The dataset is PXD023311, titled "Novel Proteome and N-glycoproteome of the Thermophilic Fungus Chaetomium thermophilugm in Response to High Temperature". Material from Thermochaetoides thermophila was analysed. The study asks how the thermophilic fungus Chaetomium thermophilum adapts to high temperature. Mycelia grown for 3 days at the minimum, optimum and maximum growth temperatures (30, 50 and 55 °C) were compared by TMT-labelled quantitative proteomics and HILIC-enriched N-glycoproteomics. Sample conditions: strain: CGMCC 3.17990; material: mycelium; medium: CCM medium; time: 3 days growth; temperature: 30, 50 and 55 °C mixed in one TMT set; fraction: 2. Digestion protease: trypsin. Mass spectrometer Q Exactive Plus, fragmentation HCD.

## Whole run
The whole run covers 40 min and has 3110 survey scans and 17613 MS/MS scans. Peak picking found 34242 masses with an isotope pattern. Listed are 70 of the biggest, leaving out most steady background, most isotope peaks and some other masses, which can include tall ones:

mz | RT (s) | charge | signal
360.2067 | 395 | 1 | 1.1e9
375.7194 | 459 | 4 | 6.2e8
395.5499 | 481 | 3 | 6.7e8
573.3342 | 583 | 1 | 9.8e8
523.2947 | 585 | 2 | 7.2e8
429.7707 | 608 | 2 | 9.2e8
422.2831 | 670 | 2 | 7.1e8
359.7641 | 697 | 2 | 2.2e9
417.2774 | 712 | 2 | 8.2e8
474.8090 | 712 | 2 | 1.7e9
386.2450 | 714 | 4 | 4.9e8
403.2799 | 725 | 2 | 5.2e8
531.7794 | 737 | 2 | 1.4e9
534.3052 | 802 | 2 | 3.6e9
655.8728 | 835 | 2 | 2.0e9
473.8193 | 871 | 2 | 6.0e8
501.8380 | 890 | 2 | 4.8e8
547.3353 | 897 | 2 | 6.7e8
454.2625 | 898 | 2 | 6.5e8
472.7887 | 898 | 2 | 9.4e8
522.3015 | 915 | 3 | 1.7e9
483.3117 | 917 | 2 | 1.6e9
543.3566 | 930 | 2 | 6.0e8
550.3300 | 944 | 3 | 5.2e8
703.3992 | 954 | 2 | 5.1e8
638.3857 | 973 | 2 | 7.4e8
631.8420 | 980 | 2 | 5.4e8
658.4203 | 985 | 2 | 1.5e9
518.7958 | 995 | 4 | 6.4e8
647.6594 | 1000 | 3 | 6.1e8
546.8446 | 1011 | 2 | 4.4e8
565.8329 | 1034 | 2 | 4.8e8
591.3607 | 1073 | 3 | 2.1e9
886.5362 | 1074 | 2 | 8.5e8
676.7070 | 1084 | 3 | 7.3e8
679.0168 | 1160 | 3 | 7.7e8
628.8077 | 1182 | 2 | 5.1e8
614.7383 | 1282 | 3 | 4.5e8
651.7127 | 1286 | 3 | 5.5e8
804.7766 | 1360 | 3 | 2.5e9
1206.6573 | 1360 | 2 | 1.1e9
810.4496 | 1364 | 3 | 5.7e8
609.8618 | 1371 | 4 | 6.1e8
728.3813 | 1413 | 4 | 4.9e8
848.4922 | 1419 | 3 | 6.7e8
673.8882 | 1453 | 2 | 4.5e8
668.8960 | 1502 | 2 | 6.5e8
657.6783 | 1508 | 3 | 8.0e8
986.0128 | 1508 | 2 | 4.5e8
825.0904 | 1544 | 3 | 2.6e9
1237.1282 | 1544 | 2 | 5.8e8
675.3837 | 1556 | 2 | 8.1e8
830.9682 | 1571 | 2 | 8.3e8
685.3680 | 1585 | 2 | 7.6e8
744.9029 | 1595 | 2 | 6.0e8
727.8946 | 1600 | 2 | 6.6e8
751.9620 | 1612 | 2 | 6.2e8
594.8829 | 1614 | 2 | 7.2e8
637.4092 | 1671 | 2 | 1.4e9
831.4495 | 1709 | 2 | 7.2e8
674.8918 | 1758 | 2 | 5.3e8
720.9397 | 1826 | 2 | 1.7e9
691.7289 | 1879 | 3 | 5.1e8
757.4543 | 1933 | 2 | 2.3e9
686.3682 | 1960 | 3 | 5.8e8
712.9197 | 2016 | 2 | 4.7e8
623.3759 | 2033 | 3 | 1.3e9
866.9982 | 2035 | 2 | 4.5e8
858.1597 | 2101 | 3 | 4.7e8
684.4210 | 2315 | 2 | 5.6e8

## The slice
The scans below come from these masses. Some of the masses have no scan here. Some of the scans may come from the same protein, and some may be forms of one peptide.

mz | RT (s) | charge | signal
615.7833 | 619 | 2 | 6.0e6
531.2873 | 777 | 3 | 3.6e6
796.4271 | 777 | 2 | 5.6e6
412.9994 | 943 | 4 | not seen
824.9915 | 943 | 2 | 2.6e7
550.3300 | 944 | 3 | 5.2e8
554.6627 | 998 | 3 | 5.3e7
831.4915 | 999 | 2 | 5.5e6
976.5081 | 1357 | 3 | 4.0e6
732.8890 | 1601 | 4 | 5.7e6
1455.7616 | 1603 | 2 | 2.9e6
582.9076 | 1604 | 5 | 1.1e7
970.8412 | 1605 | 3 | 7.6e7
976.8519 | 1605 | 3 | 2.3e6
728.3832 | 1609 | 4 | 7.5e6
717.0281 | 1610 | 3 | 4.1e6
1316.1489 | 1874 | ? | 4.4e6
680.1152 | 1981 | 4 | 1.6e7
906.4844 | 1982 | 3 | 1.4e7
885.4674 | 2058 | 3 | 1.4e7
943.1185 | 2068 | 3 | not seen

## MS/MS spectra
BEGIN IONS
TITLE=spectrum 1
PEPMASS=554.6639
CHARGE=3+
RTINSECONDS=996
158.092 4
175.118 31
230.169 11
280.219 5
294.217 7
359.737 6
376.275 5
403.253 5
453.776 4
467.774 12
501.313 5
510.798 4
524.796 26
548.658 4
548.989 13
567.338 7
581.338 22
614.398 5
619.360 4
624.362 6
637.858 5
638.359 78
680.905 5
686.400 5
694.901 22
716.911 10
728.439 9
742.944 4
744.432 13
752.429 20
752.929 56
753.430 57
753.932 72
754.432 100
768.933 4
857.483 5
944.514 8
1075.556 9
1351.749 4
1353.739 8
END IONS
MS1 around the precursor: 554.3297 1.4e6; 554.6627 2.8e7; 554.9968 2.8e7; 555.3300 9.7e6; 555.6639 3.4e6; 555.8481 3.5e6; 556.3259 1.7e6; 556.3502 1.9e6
Best candidate: (+229.16)-K(+229.16)MSENLNIVR (confident)
Explained peaks:
- y1-NH3, 158.092
- y1, 175.118
- intact tag, 230.169
- b1++, 294.217
- b2++, 359.737
- b3++, 403.253
- b4++, 467.774
- y4, 501.313
- b5++, 524.796
- precursor-H2O+++, 548.658
- precursor-NH3+++, 548.989
- b6++, 581.338
- y5, 614.398
- b7++, 638.359
- b8++, 694.901
- y6, 728.439
- b9++, 744.432
- y7, 857.483
- y8, 944.514
- y9, 1075.556

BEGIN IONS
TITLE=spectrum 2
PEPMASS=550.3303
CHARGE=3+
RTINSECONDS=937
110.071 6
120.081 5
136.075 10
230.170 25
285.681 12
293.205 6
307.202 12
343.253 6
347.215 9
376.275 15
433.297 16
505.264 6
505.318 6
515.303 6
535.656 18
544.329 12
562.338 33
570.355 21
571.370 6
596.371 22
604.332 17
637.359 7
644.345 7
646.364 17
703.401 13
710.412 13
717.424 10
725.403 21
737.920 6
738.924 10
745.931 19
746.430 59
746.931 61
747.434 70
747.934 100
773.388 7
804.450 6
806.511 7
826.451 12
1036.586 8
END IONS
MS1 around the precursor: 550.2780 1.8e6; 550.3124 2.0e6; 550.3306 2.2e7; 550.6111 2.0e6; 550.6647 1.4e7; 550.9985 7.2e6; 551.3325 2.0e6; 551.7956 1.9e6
Best candidate: (+229.16)-LNRPLTYGEK(+229.16) (confident)
Explained peaks:
- immonium Y, 136.075
- intact tag, 230.170
- b3++, 307.202
- b1, 343.253
- b4-NH3++, 347.215
- y1, 376.275
- y2, 505.318
- b7++, 544.329
- y3, 562.338
- b3-NH3, 596.371
- b9++, 637.359
- y4, 725.403
- b5-NH3, 806.511
- y5, 826.451
- y7, 1036.586

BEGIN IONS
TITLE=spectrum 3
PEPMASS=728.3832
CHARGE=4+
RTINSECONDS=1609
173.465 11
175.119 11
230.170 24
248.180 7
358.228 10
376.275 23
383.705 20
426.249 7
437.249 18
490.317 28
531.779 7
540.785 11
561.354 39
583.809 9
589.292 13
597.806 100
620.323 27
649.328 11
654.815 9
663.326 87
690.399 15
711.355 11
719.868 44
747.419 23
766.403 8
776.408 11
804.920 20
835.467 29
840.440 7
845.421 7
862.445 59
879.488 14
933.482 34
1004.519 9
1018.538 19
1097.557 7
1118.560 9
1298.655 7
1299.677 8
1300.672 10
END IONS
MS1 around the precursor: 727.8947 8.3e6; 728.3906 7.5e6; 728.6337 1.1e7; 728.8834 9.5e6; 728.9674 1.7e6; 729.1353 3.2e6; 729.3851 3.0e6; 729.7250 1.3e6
Best candidate: (+229.16)-GHLDNISNNMLIGAINAAN(+0.98)GEANK(+229.16) (confident)
Explained peaks:
- intact tag, 230.170
- y1, 376.275
- b5++, 383.705
- y2, 490.317
- b8-H2O++, 531.779
- b8++, 540.785
- y3, 561.354
- b9-NH3++, 589.292
- b9++, 597.806
- b10-NH3++, 654.815
- b10++, 663.326
- y4, 690.399
- b11-NH3++, 711.355
- b11++, 719.868
- y5, 747.419
- b5, 766.403
- b12++, 776.408
- b13++, 804.920
- b14++, 840.440
- y6-NH3, 845.421
- y6, 862.445
- b6, 879.488
- y7, 933.482
- y8, 1004.519
- y9, 1118.560

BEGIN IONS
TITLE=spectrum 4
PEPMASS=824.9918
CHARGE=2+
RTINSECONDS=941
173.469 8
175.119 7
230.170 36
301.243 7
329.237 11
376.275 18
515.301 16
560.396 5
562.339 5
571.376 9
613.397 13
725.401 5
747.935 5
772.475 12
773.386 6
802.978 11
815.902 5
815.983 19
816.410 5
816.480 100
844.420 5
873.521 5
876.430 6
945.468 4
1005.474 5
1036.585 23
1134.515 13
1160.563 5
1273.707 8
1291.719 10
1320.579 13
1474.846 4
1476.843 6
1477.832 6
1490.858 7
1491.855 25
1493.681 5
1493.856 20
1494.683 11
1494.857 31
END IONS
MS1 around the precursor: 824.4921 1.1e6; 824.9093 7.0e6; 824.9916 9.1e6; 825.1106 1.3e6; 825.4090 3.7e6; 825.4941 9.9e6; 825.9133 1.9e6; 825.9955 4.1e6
The same neutral mass as scan 2, in a different charge state and at about the same time. The peaks in common include that scan's y1, y3, y4 and y7.
Best candidate: (+229.16)-LNRPLTYGEK(+229.16) (fairly confident)
Explained peaks:
- intact tag, 230.170
- y1, 376.275
- y3, 562.339
- b3, 613.397
- y4, 725.401
- precursor-H2O++, 815.983
- precursor-NH3++, 816.480
- y7, 1036.585
- b9, 1273.707
Apparently also in the isolation window: (+229.16)-VADEEATSQWQR, charge 2, m/z 824.91; its peaks: y1 175.119, b3 515.301, b5 773.386, b6 844.420, y7 876.430, b7 945.468, y8 1005.474, y9 1134.515, b9 1160.563, y11 1320.579

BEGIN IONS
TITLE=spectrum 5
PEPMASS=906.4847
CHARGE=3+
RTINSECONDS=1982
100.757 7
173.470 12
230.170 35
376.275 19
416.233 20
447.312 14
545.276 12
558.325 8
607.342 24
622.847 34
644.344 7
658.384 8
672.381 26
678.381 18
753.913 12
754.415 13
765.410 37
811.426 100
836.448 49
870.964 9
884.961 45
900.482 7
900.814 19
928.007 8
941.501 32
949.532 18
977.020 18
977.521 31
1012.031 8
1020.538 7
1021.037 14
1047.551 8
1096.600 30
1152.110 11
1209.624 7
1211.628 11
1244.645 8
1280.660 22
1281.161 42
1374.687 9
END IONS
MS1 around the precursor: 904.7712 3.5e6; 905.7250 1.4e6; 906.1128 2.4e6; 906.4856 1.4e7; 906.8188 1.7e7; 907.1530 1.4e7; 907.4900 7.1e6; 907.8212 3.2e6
Best candidate: (+229.16)-AN(+0.98)EVNK(+229.16)EVYDFLASAC(+57.02)AK(+229.16) (confident)
Explained peaks:
- intact tag, 230.170
- y1, 376.275
- b2, 416.233
- y2, 447.312
- b3, 545.276
- b6++, 558.325
- y3, 607.342
- b7++, 622.847
- b4, 644.344
- b8++, 672.381
- y4, 678.381
- b9++, 753.913
- b9++ 13C, 754.415
- y5, 765.410
- b10++, 811.426
- y6, 836.448
- b11++, 884.961
- precursor-H2O+++, 900.482
- precursor-NH3+++, 900.814
- b12++, 941.501
- y7, 949.532
- b13++, 977.020
- b13++ 13C, 977.521
- b14-NH3++, 1012.031
- b14++, 1020.538
- b14++ 13C, 1021.037
- b15-NH3++, 1047.551
- y8, 1096.600
- y9, 1211.628
- y10, 1374.687

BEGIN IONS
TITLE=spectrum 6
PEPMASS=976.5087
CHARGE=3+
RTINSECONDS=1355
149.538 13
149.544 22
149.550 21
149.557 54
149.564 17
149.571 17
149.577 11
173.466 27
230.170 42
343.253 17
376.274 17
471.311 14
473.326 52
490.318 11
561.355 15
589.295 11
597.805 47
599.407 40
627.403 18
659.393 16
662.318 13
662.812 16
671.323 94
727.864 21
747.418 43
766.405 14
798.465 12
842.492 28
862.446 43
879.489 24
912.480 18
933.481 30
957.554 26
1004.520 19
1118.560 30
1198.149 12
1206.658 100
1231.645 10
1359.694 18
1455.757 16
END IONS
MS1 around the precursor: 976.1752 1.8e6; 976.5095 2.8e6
Best candidate: (+229.16)-GHLDNISNNM(+15.99)LIGAINAAN(+0.98)GEANK(+229.16) as its M+1 isotope (fairly confident)
Explained peaks:
- intact tag, 230.170
- y1, 376.274
- y2, 490.318
- y3, 561.355
- b9-NH3++, 589.295
- b9++, 597.805
- b10-H2O++, 662.318
- b10-NH3++, 662.812
- b10++, 671.323
- b11++, 727.864
- y5, 747.418
- b5, 766.405
- y6, 862.446
- b6, 879.489
- y7, 933.481
- y8, 1004.520
- y9, 1118.560
- y10, 1231.645
- y12, 1359.694
- y13-NH3, 1455.757

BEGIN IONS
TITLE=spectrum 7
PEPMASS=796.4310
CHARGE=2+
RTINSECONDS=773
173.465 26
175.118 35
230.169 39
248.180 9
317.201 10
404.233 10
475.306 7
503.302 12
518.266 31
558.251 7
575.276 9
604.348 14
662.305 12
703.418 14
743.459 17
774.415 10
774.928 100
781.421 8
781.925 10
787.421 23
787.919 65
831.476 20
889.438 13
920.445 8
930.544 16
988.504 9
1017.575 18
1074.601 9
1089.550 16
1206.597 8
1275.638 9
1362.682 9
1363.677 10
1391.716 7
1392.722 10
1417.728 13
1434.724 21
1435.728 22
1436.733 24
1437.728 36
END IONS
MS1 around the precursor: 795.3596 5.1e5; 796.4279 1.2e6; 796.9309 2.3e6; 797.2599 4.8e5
Best candidate: (+229.16)-SSVTVQVSPTSDR (fairly confident)
Explained peaks:
- y1, 175.118
- intact tag, 230.169
- b1, 317.201
- b2, 404.233
- a3, 475.306
- b3, 503.302
- y5-NH3, 558.251
- y5, 575.276
- b4, 604.348
- y6, 662.305
- b5, 703.418
- precursor-H2O++, 787.421
- precursor-NH3++, 787.919
- b6, 831.476
- y8, 889.438
- b7, 930.544
- y9, 988.504
- b8, 1017.575
- y10, 1089.550
- y12, 1275.638
- b12, 1417.728

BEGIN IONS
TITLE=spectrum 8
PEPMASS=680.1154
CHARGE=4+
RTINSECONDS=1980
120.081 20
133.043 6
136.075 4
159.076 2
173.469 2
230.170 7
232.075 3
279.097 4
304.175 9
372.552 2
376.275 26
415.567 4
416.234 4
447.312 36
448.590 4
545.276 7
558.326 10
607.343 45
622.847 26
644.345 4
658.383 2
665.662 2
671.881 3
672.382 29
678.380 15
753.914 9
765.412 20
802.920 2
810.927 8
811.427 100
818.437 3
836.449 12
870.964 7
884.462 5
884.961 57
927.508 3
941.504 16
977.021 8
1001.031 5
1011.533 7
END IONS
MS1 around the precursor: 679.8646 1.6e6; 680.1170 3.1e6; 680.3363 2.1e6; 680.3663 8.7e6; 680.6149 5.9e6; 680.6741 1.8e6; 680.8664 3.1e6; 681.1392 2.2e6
The same neutral mass as scan 5, in a different charge state and at about the same time. Shared peaks include that scan's b12++, b13++, y1, y2, y3, y4, y5 and y6.
Best candidate: (+229.16)-AN(+0.98)EVNK(+229.16)EVYDFLASAC(+57.02)AK(+229.16) (confident)
Explained peaks:
- immonium F, 120.081
- immonium C(cam), 133.043
- immonium Y, 136.075
- AS internal, 159.076
- intact tag, 230.170
- AC(+57.02) internal, 232.075
- YD internal, 279.097
- y3++, 304.175
- y1, 376.275
- b2, 416.234
- y2, 447.312
- b3, 545.276
- b6++, 558.326
- y3, 607.343
- b7++, 622.847
- b4, 644.345
- b8++, 672.382
- y4, 678.380
- b9++, 753.914
- y5, 765.412
- b10-NH3++, 802.920
- b10++, 811.427
- y6-H2O, 818.437
- y6, 836.449
- b11++, 884.961
- b12++, 941.504
- b13++, 977.021
- b14-H2O++, 1011.533

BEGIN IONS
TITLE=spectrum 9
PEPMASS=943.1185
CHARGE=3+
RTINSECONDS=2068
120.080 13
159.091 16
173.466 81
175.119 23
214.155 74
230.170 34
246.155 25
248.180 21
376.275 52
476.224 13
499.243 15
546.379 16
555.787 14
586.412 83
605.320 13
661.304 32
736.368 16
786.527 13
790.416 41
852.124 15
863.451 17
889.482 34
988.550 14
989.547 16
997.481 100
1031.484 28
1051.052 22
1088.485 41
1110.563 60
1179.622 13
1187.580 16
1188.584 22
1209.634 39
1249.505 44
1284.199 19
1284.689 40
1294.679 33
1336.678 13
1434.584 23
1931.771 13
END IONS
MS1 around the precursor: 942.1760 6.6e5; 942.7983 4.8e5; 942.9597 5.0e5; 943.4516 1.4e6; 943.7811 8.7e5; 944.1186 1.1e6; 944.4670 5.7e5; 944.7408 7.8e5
Best candidate: (+229.16)-TFEEFGGIVLAN(+0.98)AC(+57.02)GPC(+57.02)IGQWDR (leaning)
Explained peaks:
- immonium F, 120.080
- immonium W, 159.091
- y1, 175.119
- intact tag, 230.170
- y3, 476.224
- y5, 661.304
- b4, 736.368
- b7, 997.481
- y9, 1088.485
- b8, 1110.563
- b9, 1209.634
- y12, 1434.584

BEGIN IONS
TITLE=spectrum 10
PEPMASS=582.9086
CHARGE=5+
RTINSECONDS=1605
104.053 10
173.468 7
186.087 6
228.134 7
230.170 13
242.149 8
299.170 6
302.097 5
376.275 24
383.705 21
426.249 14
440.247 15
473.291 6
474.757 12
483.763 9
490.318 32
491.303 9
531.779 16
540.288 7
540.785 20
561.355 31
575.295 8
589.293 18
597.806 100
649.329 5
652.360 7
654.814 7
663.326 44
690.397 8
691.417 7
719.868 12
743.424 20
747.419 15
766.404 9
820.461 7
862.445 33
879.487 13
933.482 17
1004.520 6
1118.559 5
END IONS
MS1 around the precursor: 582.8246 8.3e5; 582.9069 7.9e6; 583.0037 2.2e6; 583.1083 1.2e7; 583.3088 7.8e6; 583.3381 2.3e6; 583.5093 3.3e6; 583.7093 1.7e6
The same neutral mass as scan 3, at another charge and at about the same time. Shared peaks include scan 3's y2, y3, y4, y5, y6, y7, y8 and y9.
Best candidate: (+229.16)-GHLDNISNNMLIGAINAAN(+0.98)GEANK(+229.16) (confident)
Explained peaks:
- immonium M, 104.053
- NA internal, 186.087
- NI internal, 228.134
- intact tag, 230.170
- IGA internal, 242.149
- AIN internal, 299.170
- N(+0.98)GE internal, 302.097
- y1, 376.275
- b5++, 383.705
- b6++, 440.247
- y2-NH3, 473.291
- b7-H2O++, 474.757
- b7++, 483.763
- y2, 490.318
- b8-H2O++, 531.779
- b8++, 540.785
- y3, 561.355
- b9-NH3++, 589.293
- b9++, 597.806
- b4, 652.360
- b10-NH3++, 654.814
- b10++, 663.326
- y4, 690.397
- b11++, 719.868
- y5, 747.419
- b5, 766.404
- y6, 862.445
- b6, 879.487
- y7, 933.482
- y8, 1004.520
- y9, 1118.559

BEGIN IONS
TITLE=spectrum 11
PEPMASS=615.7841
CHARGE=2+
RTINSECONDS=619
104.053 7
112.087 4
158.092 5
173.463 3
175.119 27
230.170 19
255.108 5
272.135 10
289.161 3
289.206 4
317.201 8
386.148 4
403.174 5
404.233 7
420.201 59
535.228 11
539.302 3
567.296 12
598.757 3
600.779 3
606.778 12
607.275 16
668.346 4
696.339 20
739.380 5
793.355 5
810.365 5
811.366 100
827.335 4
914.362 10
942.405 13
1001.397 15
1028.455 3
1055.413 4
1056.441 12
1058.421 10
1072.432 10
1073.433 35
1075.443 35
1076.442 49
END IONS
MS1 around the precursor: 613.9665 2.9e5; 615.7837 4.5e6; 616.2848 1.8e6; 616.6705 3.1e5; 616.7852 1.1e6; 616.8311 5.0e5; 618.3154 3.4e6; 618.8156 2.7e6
Best candidate: (+229.16)-SSYEDMNR (confident)
Explained peaks:
- immonium M, 104.053
- immonium R-NH3, 112.087
- y1-NH3, 158.092
- y1, 175.119
- intact tag, 230.170
- y2-NH3, 272.135
- y2, 289.161
- a1, 289.206
- b1, 317.201
- y3-NH3, 403.174
- b2, 404.233
- y3, 420.201
- y4, 535.228
- a3, 539.302
- b3, 567.296
- precursor-H2O++, 606.778
- precursor-NH3++, 607.275
- a4, 668.346
- b4, 696.339
- b5-H2O, 793.355
- b5, 811.366
- y6, 827.335
- y7, 914.362
- b6, 942.405
- a7, 1028.455
- b7, 1056.441

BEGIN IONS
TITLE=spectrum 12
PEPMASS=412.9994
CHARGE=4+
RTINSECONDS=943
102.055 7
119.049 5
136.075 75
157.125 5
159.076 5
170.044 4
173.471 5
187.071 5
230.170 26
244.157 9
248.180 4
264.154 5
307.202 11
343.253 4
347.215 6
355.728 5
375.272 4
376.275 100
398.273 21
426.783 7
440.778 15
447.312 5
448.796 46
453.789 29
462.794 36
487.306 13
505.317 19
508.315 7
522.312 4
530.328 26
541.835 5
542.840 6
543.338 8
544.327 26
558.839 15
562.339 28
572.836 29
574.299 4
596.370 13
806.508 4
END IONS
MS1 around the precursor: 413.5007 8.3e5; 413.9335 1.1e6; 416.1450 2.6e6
Same neutral mass as scan 2, in a different charge state and at about the same time. Recurring here: scan 2's b1, b3++, b7++, y1, y2 and y3.
Best candidate: (+229.16)-LNRPLTYGEK(+229.16) (confident)
Explained peaks:
- immonium E, 102.055
- immonium Y, 136.075
- GE-CO internal, 159.076
- GE internal, 187.071
- intact tag, 230.170
- y2-H2O++, 244.157
- b3++, 307.202
- b1, 343.253
- b4-NH3++, 347.215
- b4++, 355.728
- y1, 376.275
- b6-H2O++, 453.789
- b6++, 462.794
- y2-H2O, 487.306
- y2, 505.317
- b7++, 544.327
- y3, 562.339
- b8++, 572.836
- b3-NH3, 596.370
- b5-NH3, 806.508

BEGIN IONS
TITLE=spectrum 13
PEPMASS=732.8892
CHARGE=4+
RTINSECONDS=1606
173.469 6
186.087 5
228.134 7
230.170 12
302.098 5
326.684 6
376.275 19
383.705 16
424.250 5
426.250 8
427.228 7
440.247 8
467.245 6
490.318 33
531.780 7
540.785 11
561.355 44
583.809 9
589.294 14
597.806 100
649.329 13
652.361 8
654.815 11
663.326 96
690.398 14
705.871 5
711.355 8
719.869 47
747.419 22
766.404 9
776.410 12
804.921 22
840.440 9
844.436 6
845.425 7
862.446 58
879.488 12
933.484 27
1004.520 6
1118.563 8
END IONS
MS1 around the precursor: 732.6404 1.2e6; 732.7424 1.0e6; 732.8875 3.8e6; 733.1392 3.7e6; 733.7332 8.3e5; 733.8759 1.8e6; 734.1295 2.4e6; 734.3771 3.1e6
Best candidate: (+229.16)-GHLDNISNNM(+15.99)LIGAINAAN(+0.98)GEANK(+229.16) as its M+2 isotope (fairly confident)
Explained peaks:
- NA internal, 186.087
- NI internal, 228.134
- intact tag, 230.170
- N(+0.98)GE internal, 302.098
- b4++, 326.684
- y1, 376.275
- b5++, 383.705
- b2, 424.250
- b6++, 440.247
- y7++, 467.245
- y2, 490.318
- b8-H2O++, 531.780
- b8++, 540.785
- y3, 561.355
- b9-NH3++, 589.294
- b9++, 597.806
- b4, 652.361
- y4, 690.398
- y5, 747.419
- b5, 766.404
- y6-H2O, 844.436
- y6-NH3, 845.425
- y6, 862.446
- b6, 879.488
- y7, 933.484
- y8, 1004.520
- y9, 1118.563

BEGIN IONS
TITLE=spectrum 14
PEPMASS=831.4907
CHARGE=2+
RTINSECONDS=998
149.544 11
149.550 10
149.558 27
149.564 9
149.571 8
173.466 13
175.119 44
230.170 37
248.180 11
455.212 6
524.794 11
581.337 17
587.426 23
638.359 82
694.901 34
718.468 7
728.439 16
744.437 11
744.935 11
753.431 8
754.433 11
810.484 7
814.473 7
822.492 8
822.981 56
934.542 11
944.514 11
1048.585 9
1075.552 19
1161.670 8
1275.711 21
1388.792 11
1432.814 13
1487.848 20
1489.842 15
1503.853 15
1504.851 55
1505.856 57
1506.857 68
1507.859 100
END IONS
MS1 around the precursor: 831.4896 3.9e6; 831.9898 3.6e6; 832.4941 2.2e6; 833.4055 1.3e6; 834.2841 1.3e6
The same neutral mass as scan 1, in a different charge state and at about the same time. The peaks in common include scan 1's b6++, b7++, b8++, b9++, y1, y6, y8 and y9.
Best candidate: (+229.16)-K(+229.16)MSENLNIVR (confident)
Explained peaks:
- y1, 175.119
- intact tag, 230.170
- b5++, 524.794
- b6++, 581.337
- b1, 587.426
- b7++, 638.359
- b8++, 694.901
- b2, 718.468
- y6, 728.439
- b9++, 744.437
- b9++ 13C, 744.935
- precursor-H2O++, 822.492
- precursor-NH3++, 822.981
- b4, 934.542
- y8, 944.514
- b5, 1048.585
- y9, 1075.552
- b6, 1161.670
- b7, 1275.711
- b8, 1388.792

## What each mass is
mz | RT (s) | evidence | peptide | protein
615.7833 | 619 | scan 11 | (+229.16)-SSYEDMNR | Aconitate hydratase, mitochondrial (G0SB45)
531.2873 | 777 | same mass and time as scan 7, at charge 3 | (+229.16)-SSVTVQVSPTSDR | Aconitate hydratase, mitochondrial (G0SB45)
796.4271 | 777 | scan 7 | (+229.16)-SSVTVQVSPTSDR | Aconitate hydratase, mitochondrial (G0SB45)
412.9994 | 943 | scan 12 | (+229.16)-LNRPLTYGEK(+229.16) | Aconitate hydratase, mitochondrial (G0SB45)
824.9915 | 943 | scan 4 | (+229.16)-LNRPLTYGEK(+229.16) | Aconitate hydratase, mitochondrial (G0SB45)
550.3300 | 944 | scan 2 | (+229.16)-LNRPLTYGEK(+229.16) | Aconitate hydratase, mitochondrial (G0SB45)
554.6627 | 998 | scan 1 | (+229.16)-K(+229.16)MSENLNIVR | Aconitate hydratase, mitochondrial (G0SB45)
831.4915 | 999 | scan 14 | (+229.16)-K(+229.16)MSENLNIVR | Aconitate hydratase, mitochondrial (G0SB45)
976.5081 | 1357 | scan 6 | (+229.16)-GHLDNISNNM(+15.99)LIGAINAAN(+0.98)GEANK(+229.16) as its M+1 isotope | Aconitate hydratase, mitochondrial (G0SB45)
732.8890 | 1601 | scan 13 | (+229.16)-GHLDNISNNM(+15.99)LIGAINAAN(+0.98)GEANK(+229.16) as its M+2 isotope | Aconitate hydratase, mitochondrial (G0SB45)
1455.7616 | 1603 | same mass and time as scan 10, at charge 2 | (+229.16)-GHLDNISNNMLIGAINAAN(+0.98)GEANK(+229.16) | Aconitate hydratase, mitochondrial (G0SB45)
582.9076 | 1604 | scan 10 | (+229.16)-GHLDNISNNMLIGAINAAN(+0.98)GEANK(+229.16) | Aconitate hydratase, mitochondrial (G0SB45)
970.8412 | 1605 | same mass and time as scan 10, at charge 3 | (+229.16)-GHLDNISNNMLIGAINAAN(+0.98)GEANK(+229.16) | Aconitate hydratase, mitochondrial (G0SB45)
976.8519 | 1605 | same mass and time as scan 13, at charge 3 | (+229.16)-GHLDNISNNM(+15.99)LIGAINAAN(+0.98)GEANK(+229.16) as its M+2 isotope | Aconitate hydratase, mitochondrial (G0SB45)
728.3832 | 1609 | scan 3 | (+229.16)-GHLDNISNNMLIGAINAAN(+0.98)GEANK(+229.16) | Aconitate hydratase, mitochondrial (G0SB45)
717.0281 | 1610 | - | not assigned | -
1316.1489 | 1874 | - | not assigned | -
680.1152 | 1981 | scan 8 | (+229.16)-AN(+0.98)EVNK(+229.16)EVYDFLASAC(+57.02)AK(+229.16) | Aconitate hydratase, mitochondrial (G0SB45)
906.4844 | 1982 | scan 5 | (+229.16)-AN(+0.98)EVNK(+229.16)EVYDFLASAC(+57.02)AK(+229.16) | Aconitate hydratase, mitochondrial (G0SB45)
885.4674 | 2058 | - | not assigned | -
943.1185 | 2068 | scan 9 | (+229.16)-TFEEFGGIVLAN(+0.98)AC(+57.02)GPC(+57.02)IGQWDR (uncertain) | Aconitate hydratase, mitochondrial (G0SB45), if the peptide is right

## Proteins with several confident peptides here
- Scans 1, 2, 3, 4, 5, 6, 7, 8, 10, 11, 12, 13 and 14: 6 peptides of Aconitate hydratase, mitochondrial (CTHT_0048840, G0SB45, Chaetomium thermophilum). These scans cover residues 53-62, 65-74, 149-166, 372-379, 536-548 and 592-615 of its 764 residues. Scan 9 may belong here too.